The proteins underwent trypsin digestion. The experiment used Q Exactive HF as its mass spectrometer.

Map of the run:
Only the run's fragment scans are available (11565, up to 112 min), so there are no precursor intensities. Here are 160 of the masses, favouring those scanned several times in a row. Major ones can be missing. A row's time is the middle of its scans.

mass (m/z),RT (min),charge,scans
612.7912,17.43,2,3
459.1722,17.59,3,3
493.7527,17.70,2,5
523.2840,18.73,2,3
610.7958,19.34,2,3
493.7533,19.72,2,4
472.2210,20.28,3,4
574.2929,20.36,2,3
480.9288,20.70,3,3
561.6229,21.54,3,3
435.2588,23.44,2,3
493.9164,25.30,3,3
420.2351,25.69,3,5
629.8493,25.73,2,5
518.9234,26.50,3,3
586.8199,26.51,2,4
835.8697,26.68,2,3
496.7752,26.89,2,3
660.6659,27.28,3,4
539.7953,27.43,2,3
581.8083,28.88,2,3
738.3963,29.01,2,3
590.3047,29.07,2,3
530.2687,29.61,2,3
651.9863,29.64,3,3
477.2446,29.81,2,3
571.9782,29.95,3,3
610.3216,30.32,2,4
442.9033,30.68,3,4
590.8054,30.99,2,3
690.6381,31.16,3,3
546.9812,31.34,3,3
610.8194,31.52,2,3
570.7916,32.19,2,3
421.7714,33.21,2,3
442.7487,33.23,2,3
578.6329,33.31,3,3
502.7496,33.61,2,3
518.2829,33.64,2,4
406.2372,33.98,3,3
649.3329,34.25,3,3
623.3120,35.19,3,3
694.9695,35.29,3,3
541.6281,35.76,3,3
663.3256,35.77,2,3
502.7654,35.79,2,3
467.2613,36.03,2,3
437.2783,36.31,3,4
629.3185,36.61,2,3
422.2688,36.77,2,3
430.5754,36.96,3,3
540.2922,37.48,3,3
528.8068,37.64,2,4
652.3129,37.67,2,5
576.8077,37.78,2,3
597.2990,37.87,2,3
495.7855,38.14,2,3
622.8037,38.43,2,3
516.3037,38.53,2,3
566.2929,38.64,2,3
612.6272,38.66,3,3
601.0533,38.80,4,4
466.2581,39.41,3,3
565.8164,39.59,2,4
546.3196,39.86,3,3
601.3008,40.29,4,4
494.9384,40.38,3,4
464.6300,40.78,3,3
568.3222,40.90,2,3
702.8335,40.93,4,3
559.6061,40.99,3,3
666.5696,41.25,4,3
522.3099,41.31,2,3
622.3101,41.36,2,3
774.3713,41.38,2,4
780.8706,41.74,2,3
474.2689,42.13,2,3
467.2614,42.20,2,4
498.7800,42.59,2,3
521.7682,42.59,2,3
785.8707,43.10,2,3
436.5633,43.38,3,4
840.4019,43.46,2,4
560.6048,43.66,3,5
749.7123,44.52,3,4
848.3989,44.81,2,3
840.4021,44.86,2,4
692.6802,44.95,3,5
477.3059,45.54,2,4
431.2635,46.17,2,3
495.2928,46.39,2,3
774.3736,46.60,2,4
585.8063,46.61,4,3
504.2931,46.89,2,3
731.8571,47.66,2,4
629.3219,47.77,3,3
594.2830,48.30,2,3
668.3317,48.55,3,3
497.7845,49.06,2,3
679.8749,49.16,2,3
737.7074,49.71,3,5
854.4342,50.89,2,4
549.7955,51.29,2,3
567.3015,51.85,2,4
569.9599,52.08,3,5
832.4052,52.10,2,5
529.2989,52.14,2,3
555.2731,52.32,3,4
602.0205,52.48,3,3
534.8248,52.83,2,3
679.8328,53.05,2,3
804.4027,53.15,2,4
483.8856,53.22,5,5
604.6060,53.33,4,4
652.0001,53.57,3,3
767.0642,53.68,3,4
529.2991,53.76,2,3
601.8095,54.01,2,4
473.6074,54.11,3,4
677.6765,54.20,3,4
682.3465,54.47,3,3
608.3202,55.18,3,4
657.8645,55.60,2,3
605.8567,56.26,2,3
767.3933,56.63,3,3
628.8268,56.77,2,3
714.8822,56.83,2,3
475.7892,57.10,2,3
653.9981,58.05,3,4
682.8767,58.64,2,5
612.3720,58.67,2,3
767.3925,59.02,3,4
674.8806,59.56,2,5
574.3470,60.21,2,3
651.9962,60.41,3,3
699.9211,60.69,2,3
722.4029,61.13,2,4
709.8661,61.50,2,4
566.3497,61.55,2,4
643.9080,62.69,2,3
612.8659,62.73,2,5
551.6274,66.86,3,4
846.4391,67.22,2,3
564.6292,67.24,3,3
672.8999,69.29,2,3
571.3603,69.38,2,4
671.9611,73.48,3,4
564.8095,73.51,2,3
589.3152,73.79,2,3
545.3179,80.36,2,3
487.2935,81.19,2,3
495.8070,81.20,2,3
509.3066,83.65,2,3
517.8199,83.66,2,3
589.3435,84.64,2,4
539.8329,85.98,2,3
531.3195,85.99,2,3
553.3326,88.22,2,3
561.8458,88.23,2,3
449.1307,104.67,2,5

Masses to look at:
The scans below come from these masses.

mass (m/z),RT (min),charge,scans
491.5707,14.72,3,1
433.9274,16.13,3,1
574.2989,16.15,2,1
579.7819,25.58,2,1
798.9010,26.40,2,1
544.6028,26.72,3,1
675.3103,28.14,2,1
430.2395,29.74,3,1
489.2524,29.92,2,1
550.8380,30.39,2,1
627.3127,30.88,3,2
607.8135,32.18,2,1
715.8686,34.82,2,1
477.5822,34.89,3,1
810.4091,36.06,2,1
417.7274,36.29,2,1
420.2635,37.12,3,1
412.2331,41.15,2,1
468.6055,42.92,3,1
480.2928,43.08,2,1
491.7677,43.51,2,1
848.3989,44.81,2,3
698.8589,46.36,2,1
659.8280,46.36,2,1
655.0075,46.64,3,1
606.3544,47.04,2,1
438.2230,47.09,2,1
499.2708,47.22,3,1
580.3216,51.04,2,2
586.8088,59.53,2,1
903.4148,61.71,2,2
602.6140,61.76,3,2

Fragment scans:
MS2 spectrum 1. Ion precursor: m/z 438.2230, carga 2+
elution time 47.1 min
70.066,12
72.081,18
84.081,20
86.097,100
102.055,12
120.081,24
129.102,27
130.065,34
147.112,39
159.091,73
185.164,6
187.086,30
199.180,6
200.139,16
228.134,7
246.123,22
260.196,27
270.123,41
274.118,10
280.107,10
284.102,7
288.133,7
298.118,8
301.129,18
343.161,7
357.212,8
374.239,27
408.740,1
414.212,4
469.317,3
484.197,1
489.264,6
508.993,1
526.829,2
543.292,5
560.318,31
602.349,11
Top hit: not identified

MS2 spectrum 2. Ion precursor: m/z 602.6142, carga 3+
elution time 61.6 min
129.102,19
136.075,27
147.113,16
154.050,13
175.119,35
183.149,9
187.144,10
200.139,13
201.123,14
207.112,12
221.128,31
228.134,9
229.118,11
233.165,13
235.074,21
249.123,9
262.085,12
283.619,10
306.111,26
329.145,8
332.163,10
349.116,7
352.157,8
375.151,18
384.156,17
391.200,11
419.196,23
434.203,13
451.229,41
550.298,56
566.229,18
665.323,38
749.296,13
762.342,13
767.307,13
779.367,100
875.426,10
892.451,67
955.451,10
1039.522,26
Top hit: AM[+15.9949]SIM[+15.9949]NSFVNDLFER, secure, 99%
Interpreted peaks:
175.119  y1
306.111  b3
329.145  int(VND)
349.116  int(M[+15.9949]NS)
391.200  a4
419.196  b4
434.203  y3-NH3
451.229  y3
566.229  b5
749.296  b7-H2O
767.307  b7
875.426  y7-NH3
892.451  y7
1039.522  y8

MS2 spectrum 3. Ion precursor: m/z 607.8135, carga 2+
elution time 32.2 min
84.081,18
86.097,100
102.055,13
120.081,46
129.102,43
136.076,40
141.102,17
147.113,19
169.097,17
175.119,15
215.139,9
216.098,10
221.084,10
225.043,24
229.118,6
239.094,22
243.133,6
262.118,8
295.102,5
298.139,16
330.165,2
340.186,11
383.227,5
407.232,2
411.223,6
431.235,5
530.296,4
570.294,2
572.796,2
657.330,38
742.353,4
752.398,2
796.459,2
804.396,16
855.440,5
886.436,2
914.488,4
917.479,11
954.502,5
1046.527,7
Top hit: APELFPEGAQR, secure, 99%
Interpreted peaks:
86.097  Imm-L/I
102.055  Imm-E
120.081  Imm-F
141.102  a2
169.097  b2
175.119  y1
215.139  int(EL-CO)
243.133  int(EL)
298.139  b3
340.186  int(PEL)
383.227  a4
411.223  b4
431.235  y4
657.330  y6
804.396  y7
917.479  y8
1046.527  y9

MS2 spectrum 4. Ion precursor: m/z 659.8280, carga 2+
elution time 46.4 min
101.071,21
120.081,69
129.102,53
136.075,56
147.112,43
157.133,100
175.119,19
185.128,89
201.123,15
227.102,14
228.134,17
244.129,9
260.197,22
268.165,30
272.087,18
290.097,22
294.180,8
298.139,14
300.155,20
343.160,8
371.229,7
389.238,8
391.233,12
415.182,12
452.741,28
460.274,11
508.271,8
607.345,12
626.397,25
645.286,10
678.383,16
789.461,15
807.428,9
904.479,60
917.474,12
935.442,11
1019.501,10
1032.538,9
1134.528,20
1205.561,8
Top hit: LADDPEAFAELK, secure, 99%
Interpreted peaks:
120.081  Imm-F
129.102  y1-H2O
147.112  y1
157.133  a2
185.128  b2
227.102  int(PE)
260.197  y2
298.139  int(PEA)
300.155  b3
371.229  y3-H2O
389.238  y3
415.182  b4
452.741  y8 2+
460.274  y4
607.345  y5
645.286  int(PEAFAE)
678.383  y6
807.428  y7
904.479  y8
1019.501  y9
1134.528  y10
1205.561  y11

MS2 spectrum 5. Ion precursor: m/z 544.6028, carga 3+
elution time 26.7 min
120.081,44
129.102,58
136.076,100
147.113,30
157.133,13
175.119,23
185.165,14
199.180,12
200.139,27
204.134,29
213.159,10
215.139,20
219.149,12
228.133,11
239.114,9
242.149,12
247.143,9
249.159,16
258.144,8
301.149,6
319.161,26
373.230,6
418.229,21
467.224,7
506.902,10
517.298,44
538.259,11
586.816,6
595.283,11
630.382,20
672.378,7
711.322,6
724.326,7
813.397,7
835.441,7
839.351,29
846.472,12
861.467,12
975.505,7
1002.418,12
Top hit: HTVEAGEDYIVVDGK, secure, 99%
Interpreted peaks:
129.102  y1-H2O
136.076  Imm-Y
147.113  y1
185.165  int(IV-CO)
204.134  y2
213.159  int(IV)
239.114  b2
301.149  y3-H2O
319.161  y3
418.229  y4
467.224  b4
517.298  y5
538.259  b5
595.283  b6
630.382  y6
724.326  b7
839.351  b8
1002.418  b9

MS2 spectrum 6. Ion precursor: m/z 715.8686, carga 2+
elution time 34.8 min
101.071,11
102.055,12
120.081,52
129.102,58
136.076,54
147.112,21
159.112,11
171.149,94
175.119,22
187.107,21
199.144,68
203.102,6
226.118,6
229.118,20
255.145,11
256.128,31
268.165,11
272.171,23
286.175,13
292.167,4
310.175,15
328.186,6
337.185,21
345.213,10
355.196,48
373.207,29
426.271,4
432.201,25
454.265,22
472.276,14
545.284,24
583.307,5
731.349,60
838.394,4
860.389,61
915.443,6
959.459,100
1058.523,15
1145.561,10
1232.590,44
Top hit: VVSSVVEGELC[+57.0215]PR, secure, 99%
Interpreted peaks:
102.055  Imm-E
159.112  int(VS-CO)
171.149  a2
175.119  y1
187.107  int(VS)
199.144  b2
229.118  int(VE)
255.145  y2-NH3
268.165  b3-H2O
272.171  y2
286.175  b3
310.175  int(VVE-H2O)
328.186  int(VVE)
345.213  a4
355.196  b4-H2O
373.207  b4
432.201  y3
454.265  b5-H2O
472.276  b5
545.284  y4
731.349  y6
860.389  y7
959.459  y8
1058.523  y9
1145.561  y10
1232.590  y11

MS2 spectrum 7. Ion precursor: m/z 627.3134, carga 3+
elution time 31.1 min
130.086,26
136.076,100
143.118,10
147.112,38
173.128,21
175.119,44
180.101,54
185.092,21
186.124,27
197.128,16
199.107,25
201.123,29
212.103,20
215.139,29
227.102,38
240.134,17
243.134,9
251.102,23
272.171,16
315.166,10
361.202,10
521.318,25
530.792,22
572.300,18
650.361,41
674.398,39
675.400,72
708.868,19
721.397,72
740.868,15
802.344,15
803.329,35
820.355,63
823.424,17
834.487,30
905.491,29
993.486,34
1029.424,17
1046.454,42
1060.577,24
Top hit: QADREGYPEIAEAFKR, probable, 90%
Interpreted peaks:
136.076  Imm-Y
175.119  y1
199.107  int(PE-CO)
215.139  int(EI-CO)
227.102  int(PE)
243.134  int(EI)
361.202  y6 2+
521.318  y4
530.792  y9 2+
650.361  y5
721.397  y6
802.344  b7-H2O
803.329  b7-NH3
820.355  b7
834.487  y7
1029.424  b9-NH3
1046.454  b9
1060.577  y9

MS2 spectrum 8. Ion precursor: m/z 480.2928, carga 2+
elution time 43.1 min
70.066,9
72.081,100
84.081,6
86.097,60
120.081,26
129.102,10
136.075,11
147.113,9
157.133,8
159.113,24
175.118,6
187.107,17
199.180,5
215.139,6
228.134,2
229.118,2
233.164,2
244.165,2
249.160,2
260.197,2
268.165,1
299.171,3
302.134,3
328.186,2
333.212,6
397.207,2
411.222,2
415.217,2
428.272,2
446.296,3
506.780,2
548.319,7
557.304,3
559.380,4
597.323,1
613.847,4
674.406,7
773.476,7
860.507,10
Top hit: unidentified

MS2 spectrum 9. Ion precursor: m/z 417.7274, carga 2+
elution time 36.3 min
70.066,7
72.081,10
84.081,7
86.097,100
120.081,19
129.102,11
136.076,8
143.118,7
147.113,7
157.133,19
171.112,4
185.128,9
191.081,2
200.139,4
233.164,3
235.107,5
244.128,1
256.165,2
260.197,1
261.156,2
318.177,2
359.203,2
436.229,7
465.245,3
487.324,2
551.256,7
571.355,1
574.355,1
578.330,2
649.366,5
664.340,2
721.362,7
Top hit: unidentified

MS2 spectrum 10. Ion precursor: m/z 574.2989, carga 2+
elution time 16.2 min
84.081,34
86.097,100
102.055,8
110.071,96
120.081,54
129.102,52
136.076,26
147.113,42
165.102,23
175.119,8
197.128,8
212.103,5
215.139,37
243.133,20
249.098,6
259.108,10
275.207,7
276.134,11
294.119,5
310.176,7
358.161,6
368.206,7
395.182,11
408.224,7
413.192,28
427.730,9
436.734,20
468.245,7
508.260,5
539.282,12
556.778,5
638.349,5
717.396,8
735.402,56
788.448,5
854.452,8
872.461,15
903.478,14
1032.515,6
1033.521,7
Top hit: FQHPVAGTYK, secure, 99%
Interpreted peaks:
84.081  Imm-K-NH3
110.071  Imm-H
120.081  Imm-F
129.102  y1-H2O
136.076  Imm-Y
147.113  y1
197.128  int(PV)
259.108  b2-NH3
276.134  b2
310.176  y2
368.206  y7 2+
395.182  b3-H2O
413.192  b3
427.730  y8-H2O 2+
436.734  y8 2+
468.245  y4
539.282  y5
638.349  y6
717.396  y7-H2O
735.402  y7
854.452  y8-H2O
872.461  y8

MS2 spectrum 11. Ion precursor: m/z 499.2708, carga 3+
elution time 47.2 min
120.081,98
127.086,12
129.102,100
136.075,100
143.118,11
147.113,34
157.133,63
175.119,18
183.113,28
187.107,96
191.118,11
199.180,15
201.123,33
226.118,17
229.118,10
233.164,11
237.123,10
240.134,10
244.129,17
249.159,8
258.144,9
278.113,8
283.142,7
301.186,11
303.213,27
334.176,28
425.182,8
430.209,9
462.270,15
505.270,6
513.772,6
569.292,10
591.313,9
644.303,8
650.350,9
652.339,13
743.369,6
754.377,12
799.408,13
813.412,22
Top hit: EVIQNLFFSDKR, secure, 99%
Interpreted peaks:
120.081  Imm-F
175.119  y1
201.123  a2
229.118  b2
303.213  y2
505.270  y4
513.772  y8 2+
569.292  y9-NH3 2+
652.339  y5
799.408  y6

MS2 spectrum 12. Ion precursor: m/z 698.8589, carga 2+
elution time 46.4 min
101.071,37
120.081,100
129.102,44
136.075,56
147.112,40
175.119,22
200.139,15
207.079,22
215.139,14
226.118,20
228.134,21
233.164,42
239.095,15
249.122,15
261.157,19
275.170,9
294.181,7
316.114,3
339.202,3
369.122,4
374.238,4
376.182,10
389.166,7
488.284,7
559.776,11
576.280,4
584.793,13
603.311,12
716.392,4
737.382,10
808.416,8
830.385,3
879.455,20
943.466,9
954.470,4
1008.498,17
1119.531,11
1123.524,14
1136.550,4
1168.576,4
Top hit: FLQEYLDNVQK, secure, 99%
Interpreted peaks:
101.071  Imm-Q
120.081  Imm-F
129.102  y1-H2O
136.075  Imm-Y
147.112  y1
200.139  int(VQ-CO)
228.134  int(VQ)
233.164  a2
261.157  b2
275.170  y2
374.238  y3
488.284  y4
559.776  y9-H2O 2+
603.311  y5
716.392  y6
879.455  y7
1008.498  y8
1119.531  y9-NH3
1136.550  y9

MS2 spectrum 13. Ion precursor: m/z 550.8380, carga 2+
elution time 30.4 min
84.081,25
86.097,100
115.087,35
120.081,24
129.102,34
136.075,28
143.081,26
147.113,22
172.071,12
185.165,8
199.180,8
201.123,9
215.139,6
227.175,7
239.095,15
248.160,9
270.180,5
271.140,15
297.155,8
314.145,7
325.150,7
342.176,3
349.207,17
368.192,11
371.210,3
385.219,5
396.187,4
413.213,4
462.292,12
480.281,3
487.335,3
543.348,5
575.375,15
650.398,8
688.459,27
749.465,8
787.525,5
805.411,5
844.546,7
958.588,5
Top hit: AANGVIIITTK, secure, 99%
Interpreted peaks:
84.081  Imm-K-NH3
86.097  Imm-L/I
115.087  a2
129.102  y1-H2O
143.081  b2
147.113  y1
172.071  int(NG)
199.180  int(II-CO)
215.139  int(IT)
227.175  int(II)
248.160  y2
270.180  int(GVI)
271.140  int(NGV)
314.145  b4
342.176  int(ANGV)
349.207  y3
385.219  a5
396.187  b5-NH3
413.213  b5
462.292  y4
575.375  y5
688.459  y6
787.525  y7
844.546  y8
958.588  y9

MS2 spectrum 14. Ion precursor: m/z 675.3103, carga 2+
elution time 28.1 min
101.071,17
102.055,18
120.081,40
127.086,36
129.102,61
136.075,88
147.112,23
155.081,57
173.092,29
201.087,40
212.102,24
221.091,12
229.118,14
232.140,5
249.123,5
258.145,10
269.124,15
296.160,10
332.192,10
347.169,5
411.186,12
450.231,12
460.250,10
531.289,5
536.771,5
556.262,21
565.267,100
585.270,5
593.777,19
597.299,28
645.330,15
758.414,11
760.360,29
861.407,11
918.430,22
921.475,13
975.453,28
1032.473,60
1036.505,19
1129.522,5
Top hit: YGPGGGTYFSTSR, secure, 99%
Interpreted peaks:
120.081  Imm-F
127.086  int(GP-CO)
136.075  Imm-Y
155.081  int(GP)
212.102  int(GPG)
221.091  b2
269.124  int(GPGG)
450.231  y4
556.262  y11-H2O 2+
565.267  y11 2+
593.777  y12 2+
597.299  y5
760.360  y6
861.407  y7
918.430  y8
975.453  y9
1032.473  y10
1129.522  y11

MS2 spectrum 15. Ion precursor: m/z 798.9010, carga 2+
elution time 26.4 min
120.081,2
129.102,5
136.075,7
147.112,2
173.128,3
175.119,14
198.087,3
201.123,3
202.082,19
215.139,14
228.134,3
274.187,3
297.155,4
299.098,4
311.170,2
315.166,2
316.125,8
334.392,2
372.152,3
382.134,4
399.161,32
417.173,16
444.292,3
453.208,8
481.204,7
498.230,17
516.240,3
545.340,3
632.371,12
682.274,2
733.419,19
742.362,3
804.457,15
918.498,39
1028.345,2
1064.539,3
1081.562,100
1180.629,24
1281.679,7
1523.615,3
Top hit: SNNTVYNATSTGIVR, secure, 99%
Interpreted peaks:
136.075  Imm-Y
173.128  int(TV-CO)
175.119  y1
201.123  int(TV)
202.082  b2
274.187  y2
297.155  int(NTV-H2O)
299.098  b3-NH3
315.166  int(NTV)
316.125  b3
399.161  b4-H2O
417.173  b4
444.292  y4
498.230  b5-H2O
516.240  b5
545.340  y5
632.371  y6
733.419  y7
804.457  y8
918.498  y9
1064.539  y10-NH3
1081.562  y10
1180.629  y11
1281.679  y12

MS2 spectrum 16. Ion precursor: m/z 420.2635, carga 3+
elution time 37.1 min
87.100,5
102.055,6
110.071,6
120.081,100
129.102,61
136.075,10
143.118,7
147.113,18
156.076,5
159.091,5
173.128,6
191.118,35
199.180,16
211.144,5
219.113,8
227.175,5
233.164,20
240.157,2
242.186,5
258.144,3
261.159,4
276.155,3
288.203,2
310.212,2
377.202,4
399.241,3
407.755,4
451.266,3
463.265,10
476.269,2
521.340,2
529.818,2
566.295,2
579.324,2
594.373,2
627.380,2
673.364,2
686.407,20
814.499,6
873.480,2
Top hit: AFIIKPLVTEK, secure, 99%
Interpreted peaks:
102.055  Imm-E
120.081  Imm-F
129.102  y1-H2O
147.113  y1
191.118  a2
199.180  int(II-CO)
211.144  int(PL)
219.113  b2
227.175  int(II)
233.164  int(FI-CO)
242.186  int(IK)
258.144  y2-H2O
261.159  int(FI)
276.155  y2
310.212  int(PLV)
377.202  y3
399.241  y7-NH3 2+
407.755  y7 2+
476.269  y4
594.373  y10 2+
686.407  y6
814.499  y7

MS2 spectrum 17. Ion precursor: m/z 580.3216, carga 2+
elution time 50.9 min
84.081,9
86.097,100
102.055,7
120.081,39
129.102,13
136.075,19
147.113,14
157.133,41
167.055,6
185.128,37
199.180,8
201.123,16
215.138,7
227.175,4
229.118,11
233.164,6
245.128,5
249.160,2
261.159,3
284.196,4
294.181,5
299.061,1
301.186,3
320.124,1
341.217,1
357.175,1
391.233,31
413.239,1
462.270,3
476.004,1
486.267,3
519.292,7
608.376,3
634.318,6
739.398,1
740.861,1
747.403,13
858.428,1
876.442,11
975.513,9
Top hit: ALVELDGAPFK, secure, 99%
Interpreted peaks:
84.081  Imm-K-NH3
86.097  Imm-L/I
102.055  Imm-E
120.081  Imm-F
129.102  y1-H2O
147.113  y1
157.133  a2
185.128  b2
201.123  int(VE-CO)
229.118  int(VE)
245.128  int(PF)
284.196  b3
294.181  y2
357.175  int(LDGA)
391.233  y3
413.239  b4
462.270  y4
519.292  y5
634.318  y6
747.403  y7
858.428  y8-H2O
876.442  y8
975.513  y9

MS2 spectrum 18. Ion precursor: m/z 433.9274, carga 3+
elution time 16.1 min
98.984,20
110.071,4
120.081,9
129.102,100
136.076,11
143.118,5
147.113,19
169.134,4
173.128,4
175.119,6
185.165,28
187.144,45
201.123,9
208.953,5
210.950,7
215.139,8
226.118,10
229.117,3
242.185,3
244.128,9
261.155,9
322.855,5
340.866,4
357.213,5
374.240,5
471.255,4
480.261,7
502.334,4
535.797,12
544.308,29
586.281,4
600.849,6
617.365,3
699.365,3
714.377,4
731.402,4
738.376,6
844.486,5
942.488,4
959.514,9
Top hit: not identified

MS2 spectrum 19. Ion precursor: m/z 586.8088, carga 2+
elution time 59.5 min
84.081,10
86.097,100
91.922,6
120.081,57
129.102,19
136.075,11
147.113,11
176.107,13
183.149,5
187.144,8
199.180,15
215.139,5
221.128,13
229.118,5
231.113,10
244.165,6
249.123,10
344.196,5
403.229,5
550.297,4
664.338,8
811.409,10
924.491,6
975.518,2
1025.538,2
Top hit: FTIFNFGAQK, secure, 99%
Interpreted peaks:
84.081  Imm-K-NH3
86.097  Imm-L/I
120.081  Imm-F
129.102  y1-H2O
147.113  y1
187.144  int(TI-CO)
215.139  int(TI)
221.128  a2
231.113  b2-H2O
249.123  b2
344.196  b3-H2O
403.229  y4
550.297  y5
664.338  y6
811.409  y7
924.491  y8
1025.538  y9

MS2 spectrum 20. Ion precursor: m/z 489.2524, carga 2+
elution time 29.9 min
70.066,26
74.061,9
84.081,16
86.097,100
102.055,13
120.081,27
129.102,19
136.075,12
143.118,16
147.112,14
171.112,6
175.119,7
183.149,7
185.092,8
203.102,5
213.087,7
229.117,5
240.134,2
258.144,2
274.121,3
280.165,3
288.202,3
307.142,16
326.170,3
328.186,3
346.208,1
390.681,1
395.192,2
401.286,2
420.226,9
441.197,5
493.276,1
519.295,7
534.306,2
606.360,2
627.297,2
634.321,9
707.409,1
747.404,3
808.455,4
Top hit: ETLDVLC[+57.0215]K, secure, 99%
Interpreted peaks:
74.061  Imm-T
84.081  Imm-K-NH3
86.097  Imm-L/I
102.055  a1
129.102  y1-H2O
147.112  y1
203.102  a2
213.087  b2-H2O
229.117  int(LD)
274.121  int(LC[+57.0215])
307.142  y2
326.170  b3-H2O
328.186  int(LDV)
420.226  y3
441.197  b4-H2O
519.295  y4
634.321  y5
747.404  y6

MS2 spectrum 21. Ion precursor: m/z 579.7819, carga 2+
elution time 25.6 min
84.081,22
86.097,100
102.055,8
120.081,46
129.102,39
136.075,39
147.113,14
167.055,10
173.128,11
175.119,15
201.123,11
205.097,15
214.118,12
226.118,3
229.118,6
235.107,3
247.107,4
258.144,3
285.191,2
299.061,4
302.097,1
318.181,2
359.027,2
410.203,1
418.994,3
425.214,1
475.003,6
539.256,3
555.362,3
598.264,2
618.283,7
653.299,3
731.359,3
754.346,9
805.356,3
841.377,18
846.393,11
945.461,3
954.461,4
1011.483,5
Top hit: FGLSTNNSYR, secure, 99%
Interpreted peaks:
86.097  Imm-L/I
120.081  Imm-F
136.075  Imm-Y
173.128  int(LS-CO)
175.119  y1
201.123  int(LS)
205.097  b2
258.144  int(GLS)
318.181  b3
425.214  y3
539.256  y4
653.299  y5
754.346  y6
841.377  y7
954.461  y8
1011.483  y9

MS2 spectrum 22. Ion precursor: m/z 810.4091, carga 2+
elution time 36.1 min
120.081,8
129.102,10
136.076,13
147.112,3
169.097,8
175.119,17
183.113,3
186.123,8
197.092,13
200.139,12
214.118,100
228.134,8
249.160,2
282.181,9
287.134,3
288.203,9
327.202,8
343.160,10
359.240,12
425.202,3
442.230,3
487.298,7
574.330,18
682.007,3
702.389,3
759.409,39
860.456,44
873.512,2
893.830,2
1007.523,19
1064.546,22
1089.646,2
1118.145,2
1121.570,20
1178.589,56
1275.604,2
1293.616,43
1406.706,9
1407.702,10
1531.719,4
Top hit: VNLDGGGFTGQSQALR, secure, 99%
Interpreted peaks:
120.081  Imm-F
175.119  y1
186.123  a2
197.092  b2-NH3
200.139  int(NL-CO)
214.118  b2
228.134  int(NL)
287.134  int(TGQ)
288.203  y2
327.202  b3
343.160  int(NLD)
359.240  y3
425.202  b4-NH3
442.230  b4
487.298  y4
574.330  y5
702.389  y6
759.409  y7
860.456  y8
1007.523  y9
1064.546  y10
1121.570  y11
1178.589  y12
1275.604  y13-H2O
1293.616  y13
1406.706  y14
1407.702  y14 isotope

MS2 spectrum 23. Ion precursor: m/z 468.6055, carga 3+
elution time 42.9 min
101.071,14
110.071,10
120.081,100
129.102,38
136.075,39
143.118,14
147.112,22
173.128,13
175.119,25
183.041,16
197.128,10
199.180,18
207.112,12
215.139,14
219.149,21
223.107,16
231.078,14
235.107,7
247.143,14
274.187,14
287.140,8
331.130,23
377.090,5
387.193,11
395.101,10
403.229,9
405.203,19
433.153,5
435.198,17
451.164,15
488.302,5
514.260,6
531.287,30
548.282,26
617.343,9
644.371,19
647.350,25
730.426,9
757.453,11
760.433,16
Top hit: RYDIVLIQEVR, secure, 99%
Interpreted peaks:
101.071  Imm-Q
136.075  Imm-Y
175.119  y1
274.187  y2
403.229  y3
435.198  b3
514.260  y4-NH3
531.287  y4
548.282  b4
644.371  y5
647.350  b5
757.453  y6
760.433  b6

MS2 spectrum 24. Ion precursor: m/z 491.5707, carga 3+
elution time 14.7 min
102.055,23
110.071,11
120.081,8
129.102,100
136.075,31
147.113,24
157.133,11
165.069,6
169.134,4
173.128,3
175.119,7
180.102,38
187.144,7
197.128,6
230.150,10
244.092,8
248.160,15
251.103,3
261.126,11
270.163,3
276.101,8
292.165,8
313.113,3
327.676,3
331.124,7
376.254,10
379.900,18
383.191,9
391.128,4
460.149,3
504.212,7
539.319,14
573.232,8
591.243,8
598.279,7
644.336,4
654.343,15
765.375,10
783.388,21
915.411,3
Top hit: IM[+15.9949]QDSVEDYKTK, secure, 99%
Interpreted peaks:
102.055  Imm-E
129.102  y1-H2O
136.075  Imm-Y
147.113  y1
197.128  b2-CH4SO
230.150  y2-H2O
244.092  int(QD)
248.160  y2
261.126  b2
270.163  y4 2+
276.101  int(M[+15.9949]Q)
292.165  int(YK)
313.113  int(QDS-H2O)
327.676  y5 2+
331.124  int(QDS)
376.254  y3
383.191  y6-H2O 2+
391.128  int(M[+15.9949]QD)
504.212  b4
539.319  y4
573.232  b5-H2O
591.243  b5
598.279  y10-NH3 2+
654.343  y5
765.375  y6-H2O
783.388  y6

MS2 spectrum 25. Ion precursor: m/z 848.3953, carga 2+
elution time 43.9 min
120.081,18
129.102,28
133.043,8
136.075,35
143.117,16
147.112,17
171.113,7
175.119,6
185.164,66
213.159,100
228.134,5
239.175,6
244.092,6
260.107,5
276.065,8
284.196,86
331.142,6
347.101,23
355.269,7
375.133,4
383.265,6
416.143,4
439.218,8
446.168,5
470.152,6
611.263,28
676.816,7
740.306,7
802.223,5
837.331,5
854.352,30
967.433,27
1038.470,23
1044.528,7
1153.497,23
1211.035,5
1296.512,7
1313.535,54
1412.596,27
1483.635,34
Top hit: VLAVC[+57.0215]DALNEGDYEK, secure, 99%
Interpreted peaks:
129.102  y1-H2O
133.043  Imm-C(cam)
136.075  Imm-Y
143.117  int(AV-CO)
147.112  y1
171.113  int(AV)
185.164  a2
213.159  b2
228.134  int(LN)
244.092  int(NE)
260.107  int(VC[+57.0215])
276.065  int(C[+57.0215]D)
284.196  b3
331.142  int(AVC[+57.0215])
347.101  int(C[+57.0215]DA)
355.269  a4
375.133  int(VC[+57.0215]D)
383.265  b4
416.143  int(NEGD)
439.218  y3
446.168  int(AVC[+57.0215]D)
611.263  y5
740.306  y6
837.331  y7-NH3
854.352  y7
967.433  y8
1038.470  y9
1153.497  y10
1296.512  y11-NH3
1313.535  y11
1412.596  y12
1483.635  y13

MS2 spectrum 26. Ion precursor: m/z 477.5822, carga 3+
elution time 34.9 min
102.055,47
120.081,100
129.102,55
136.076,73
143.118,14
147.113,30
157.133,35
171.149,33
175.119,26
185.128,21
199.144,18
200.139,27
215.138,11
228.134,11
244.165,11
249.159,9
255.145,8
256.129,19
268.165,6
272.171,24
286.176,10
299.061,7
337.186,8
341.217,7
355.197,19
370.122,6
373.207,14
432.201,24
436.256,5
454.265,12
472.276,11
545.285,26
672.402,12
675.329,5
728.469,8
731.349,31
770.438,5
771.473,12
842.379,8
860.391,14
The same neutral mass as scan 6, at another charge and at about the same time. The peaks in common include scan 6's b4, b5, y1, y2, y3, y4, y6 and y7.
Top hit: VVSSVVEGELC[+57.0215]PR, secure, 99%
Interpreted peaks:
102.055  Imm-E
171.149  a2
175.119  y1
199.144  b2
255.145  y2-NH3
268.165  b3-H2O
272.171  y2
286.176  b3
355.197  b4-H2O
373.207  b4
432.201  y3
454.265  b5-H2O
472.276  b5
545.285  y4
731.349  y6
842.379  y7-H2O
860.391  y7

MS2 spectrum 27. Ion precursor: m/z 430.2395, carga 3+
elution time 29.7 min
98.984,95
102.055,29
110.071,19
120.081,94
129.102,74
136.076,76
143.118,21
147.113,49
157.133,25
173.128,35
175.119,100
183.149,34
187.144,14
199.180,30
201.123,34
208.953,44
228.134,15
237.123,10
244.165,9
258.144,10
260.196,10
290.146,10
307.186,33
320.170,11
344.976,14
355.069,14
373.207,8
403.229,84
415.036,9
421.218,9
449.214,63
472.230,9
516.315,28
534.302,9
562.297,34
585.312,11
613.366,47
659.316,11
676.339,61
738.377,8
Top hit: RYEINPIIDR, secure, 99%
Interpreted peaks:
102.055  Imm-E
136.076  Imm-Y
175.119  y1
228.134  int(IN)
290.146  y2
307.186  y5 2+
320.170  b2
403.229  y3
421.218  a3
449.214  b3
516.315  y4
534.302  a4
562.297  b4
613.366  y5
659.316  b5-NH3
676.339  b5

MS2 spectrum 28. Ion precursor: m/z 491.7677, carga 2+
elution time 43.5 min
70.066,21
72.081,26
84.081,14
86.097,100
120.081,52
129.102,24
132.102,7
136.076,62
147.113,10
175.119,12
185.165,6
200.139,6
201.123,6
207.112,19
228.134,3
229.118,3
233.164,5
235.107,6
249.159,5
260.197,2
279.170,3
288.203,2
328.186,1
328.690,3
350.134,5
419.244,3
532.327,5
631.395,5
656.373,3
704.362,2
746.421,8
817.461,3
Top hit: unknown

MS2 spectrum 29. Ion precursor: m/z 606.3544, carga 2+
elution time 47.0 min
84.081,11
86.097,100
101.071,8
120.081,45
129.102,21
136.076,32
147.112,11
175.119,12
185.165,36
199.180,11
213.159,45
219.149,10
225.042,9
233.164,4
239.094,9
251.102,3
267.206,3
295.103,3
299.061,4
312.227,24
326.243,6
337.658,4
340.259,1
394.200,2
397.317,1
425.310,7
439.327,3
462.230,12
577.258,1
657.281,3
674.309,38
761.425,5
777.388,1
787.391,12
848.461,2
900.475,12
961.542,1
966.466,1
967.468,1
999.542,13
Top hit: IVVLLPDTGER, secure, 99%
Interpreted peaks:
86.097  Imm-L/I
175.119  y1
185.165  a2
213.159  b2
312.227  b3
326.243  int(VLL)
337.658  y6 2+
394.200  y7 2+
397.317  a4
425.310  b4
462.230  y4
577.258  y5
657.281  y6-NH3
674.309  y6
787.391  y7
900.475  y8
999.542  y9

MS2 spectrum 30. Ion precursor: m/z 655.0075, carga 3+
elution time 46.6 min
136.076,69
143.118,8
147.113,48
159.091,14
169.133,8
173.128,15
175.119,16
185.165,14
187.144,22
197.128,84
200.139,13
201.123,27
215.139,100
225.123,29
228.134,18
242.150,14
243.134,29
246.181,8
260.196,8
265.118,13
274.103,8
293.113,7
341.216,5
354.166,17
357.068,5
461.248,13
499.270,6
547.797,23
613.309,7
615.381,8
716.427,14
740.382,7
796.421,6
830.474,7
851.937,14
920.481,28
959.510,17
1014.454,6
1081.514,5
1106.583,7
Top hit: EIELEDKFENTGAQLVK, secure, 99%
Interpreted peaks:
147.113  y1
215.139  a2
225.123  b2-H2O
243.134  b2
246.181  y2
341.216  int(QLV)
354.166  b3-H2O
615.381  y6
716.427  y7
796.421  y14 2+
830.474  y8
851.937  y15-H2O 2+
959.510  y9
1106.583  y10

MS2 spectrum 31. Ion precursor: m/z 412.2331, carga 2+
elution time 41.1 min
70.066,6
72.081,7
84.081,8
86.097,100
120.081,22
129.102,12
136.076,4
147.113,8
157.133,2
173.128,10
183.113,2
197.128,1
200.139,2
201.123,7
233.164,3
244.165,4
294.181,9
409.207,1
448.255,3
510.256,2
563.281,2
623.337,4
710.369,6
Top hit: unidentified

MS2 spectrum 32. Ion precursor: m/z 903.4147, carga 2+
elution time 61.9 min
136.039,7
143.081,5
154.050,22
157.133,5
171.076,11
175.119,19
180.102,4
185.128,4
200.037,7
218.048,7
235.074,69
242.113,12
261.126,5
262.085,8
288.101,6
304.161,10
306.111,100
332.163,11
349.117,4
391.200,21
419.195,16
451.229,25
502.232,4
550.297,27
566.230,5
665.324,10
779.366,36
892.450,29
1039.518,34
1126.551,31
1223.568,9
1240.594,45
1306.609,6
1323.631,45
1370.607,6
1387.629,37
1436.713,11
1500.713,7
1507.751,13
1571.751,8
Same neutral mass as scan 2, in a different charge state and at about the same time. Recurring here: scan 2's b3, b4, b5, y1, y3, y7 and y8.
Top hit: AM[+15.9949]SIM[+15.9949]NSFVNDLFER, secure, 99%
Interpreted peaks:
175.119  y1
235.074  int(M[+15.9949]S)
242.113  b3-CH4SO
261.126  int(IM[+15.9949])
262.085  int(M[+15.9949]N)
288.101  b3-H2O
304.161  y2
306.111  b3
349.117  int(M[+15.9949]NS)
391.200  a4
419.195  b4
451.229  y3
502.232  b5-CH4SO
566.230  b5
892.450  y7
1039.518  y8
1126.551  y9
1223.568  y10-NH3
1240.594  y10
1323.631  y11-CH4SO
1370.607  y11-NH3
1387.629  y11
1436.713  y12-CH4SO
1500.713  y12

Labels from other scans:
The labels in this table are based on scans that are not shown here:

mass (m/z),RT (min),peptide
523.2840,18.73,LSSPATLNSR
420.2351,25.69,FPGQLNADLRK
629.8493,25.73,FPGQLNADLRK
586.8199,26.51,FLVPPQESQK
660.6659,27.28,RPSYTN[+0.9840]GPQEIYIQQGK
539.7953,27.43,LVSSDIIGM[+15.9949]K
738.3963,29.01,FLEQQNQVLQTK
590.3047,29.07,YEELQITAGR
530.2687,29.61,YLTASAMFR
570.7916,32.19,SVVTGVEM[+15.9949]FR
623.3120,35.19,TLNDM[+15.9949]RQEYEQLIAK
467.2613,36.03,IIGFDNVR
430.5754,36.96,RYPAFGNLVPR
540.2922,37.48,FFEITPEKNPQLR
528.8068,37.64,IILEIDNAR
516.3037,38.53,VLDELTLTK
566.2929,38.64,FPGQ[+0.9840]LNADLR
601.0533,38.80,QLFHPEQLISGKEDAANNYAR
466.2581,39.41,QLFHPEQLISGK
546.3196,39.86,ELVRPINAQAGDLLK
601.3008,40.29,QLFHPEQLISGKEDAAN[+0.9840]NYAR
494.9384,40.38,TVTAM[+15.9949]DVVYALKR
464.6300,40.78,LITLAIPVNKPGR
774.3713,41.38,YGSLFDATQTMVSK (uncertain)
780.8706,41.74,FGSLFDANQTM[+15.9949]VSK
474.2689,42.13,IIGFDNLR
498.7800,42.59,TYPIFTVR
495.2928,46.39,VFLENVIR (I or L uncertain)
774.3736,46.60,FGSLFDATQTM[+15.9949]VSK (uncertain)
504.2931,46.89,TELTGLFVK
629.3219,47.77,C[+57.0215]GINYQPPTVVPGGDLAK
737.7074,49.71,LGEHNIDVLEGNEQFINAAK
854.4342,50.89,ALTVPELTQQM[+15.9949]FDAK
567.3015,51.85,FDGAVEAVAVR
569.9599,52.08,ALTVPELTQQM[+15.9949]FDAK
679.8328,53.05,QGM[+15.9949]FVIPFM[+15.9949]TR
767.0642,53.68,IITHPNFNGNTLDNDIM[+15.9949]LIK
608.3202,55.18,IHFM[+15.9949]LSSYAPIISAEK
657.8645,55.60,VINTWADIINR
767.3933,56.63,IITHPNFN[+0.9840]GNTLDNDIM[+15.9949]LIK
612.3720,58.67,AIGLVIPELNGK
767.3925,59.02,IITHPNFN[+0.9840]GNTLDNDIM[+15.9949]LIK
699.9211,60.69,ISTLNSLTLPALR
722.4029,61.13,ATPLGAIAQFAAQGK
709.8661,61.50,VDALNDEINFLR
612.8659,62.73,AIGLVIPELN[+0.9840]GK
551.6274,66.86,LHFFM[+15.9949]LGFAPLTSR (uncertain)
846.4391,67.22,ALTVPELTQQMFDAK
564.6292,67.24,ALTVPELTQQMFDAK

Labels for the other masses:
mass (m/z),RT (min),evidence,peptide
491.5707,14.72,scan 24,IM[+15.9949]QDSVEDYKTK
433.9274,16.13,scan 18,unknown
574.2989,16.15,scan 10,FQHPVAGTYK
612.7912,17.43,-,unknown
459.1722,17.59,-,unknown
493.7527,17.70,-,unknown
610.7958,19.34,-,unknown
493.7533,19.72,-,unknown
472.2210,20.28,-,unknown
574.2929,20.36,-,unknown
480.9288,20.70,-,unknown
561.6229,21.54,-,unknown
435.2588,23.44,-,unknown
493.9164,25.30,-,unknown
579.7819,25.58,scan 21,FGLSTNNSYR
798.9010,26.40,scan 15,SNNTVYNATSTGIVR
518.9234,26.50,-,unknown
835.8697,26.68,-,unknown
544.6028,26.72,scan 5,HTVEAGEDYIVVDGK
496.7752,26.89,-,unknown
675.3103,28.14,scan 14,YGPGGGTYFSTSR
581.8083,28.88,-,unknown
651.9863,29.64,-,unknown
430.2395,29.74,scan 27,RYEINPIIDR
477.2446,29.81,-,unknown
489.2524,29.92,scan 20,ETLDVLC[+57.0215]K
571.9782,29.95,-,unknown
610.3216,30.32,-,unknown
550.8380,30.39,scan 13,AANGVIIITTK
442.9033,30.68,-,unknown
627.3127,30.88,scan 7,QADREGYPEIAEAFKR
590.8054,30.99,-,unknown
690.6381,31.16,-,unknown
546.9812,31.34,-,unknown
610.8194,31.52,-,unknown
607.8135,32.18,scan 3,APELFPEGAQR
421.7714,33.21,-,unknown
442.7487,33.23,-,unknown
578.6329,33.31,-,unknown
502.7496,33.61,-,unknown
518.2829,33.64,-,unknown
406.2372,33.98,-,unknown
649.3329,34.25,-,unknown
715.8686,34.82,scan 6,VVSSVVEGELC[+57.0215]PR
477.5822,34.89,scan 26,VVSSVVEGELC[+57.0215]PR
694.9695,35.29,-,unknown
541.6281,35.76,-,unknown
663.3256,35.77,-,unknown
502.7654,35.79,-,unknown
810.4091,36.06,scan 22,VNLDGGGFTGQSQALR
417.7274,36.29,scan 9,unknown
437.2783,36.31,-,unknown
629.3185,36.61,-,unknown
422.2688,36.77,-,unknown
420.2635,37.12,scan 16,AFIIKPLVTEK
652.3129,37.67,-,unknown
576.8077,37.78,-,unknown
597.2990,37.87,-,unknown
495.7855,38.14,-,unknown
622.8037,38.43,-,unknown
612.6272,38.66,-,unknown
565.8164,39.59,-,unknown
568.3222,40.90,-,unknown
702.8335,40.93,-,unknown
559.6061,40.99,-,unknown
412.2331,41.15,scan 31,unknown
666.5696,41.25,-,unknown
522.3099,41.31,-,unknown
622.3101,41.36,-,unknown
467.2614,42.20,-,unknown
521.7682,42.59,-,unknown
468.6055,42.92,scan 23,RYDIVLIQEVR
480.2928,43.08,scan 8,unknown
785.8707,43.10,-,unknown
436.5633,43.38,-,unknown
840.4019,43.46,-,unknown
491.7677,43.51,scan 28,unknown
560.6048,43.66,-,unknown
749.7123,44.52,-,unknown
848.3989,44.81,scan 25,VLAVC[+57.0215]DALNEGDYEK
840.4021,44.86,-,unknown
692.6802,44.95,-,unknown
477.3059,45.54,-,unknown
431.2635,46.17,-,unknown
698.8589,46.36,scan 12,FLQEYLDNVQK
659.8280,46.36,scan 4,LADDPEAFAELK
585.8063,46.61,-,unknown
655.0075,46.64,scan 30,EIELEDKFENTGAQLVK
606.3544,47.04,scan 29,IVVLLPDTGER
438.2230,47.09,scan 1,unknown
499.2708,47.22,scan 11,EVIQNLFFSDKR
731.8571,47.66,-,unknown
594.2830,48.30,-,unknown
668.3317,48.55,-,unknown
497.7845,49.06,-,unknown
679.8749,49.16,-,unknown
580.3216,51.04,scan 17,ALVELDGAPFK
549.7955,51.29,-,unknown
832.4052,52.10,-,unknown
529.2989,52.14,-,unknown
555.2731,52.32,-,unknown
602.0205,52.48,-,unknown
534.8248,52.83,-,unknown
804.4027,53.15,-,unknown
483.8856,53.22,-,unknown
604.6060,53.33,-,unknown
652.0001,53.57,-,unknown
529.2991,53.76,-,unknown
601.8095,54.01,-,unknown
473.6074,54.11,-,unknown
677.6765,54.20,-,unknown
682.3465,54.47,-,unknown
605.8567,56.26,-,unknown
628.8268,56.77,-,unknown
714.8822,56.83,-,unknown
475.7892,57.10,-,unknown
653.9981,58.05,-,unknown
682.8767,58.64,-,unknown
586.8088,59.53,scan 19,FTIFNFGAQK
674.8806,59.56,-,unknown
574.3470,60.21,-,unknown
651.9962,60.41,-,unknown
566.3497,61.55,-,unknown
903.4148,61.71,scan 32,AM[+15.9949]SIM[+15.9949]NSFVNDLFER
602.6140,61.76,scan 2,AM[+15.9949]SIM[+15.9949]NSFVNDLFER
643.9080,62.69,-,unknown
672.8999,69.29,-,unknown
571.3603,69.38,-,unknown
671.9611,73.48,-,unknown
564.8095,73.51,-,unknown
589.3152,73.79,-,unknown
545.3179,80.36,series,"probably an ethoxylated polymer, in a series 44.026 Da apart in neutral mass"
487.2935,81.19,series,"probably an ethoxylated polymer, in a series 44.026 Da apart in neutral mass"
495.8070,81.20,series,"probably an ethoxylated polymer, in a series 44.026 Da apart in neutral mass"
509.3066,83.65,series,"probably an ethoxylated polymer, in a series 44.026 Da apart in neutral mass"
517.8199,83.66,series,"probably an ethoxylated polymer, in a series 44.026 Da apart in neutral mass"
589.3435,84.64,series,"probably an ethoxylated polymer, in a series 44.026 Da apart in neutral mass"
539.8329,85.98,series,"probably an ethoxylated polymer, in a series 44.026 Da apart in neutral mass"
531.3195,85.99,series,"probably an ethoxylated polymer, in a series 44.026 Da apart in neutral mass"
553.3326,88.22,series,"probably an ethoxylated polymer, in a series 44.026 Da apart in neutral mass"
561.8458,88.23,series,"probably an ethoxylated polymer, in a series 44.026 Da apart in neutral mass"
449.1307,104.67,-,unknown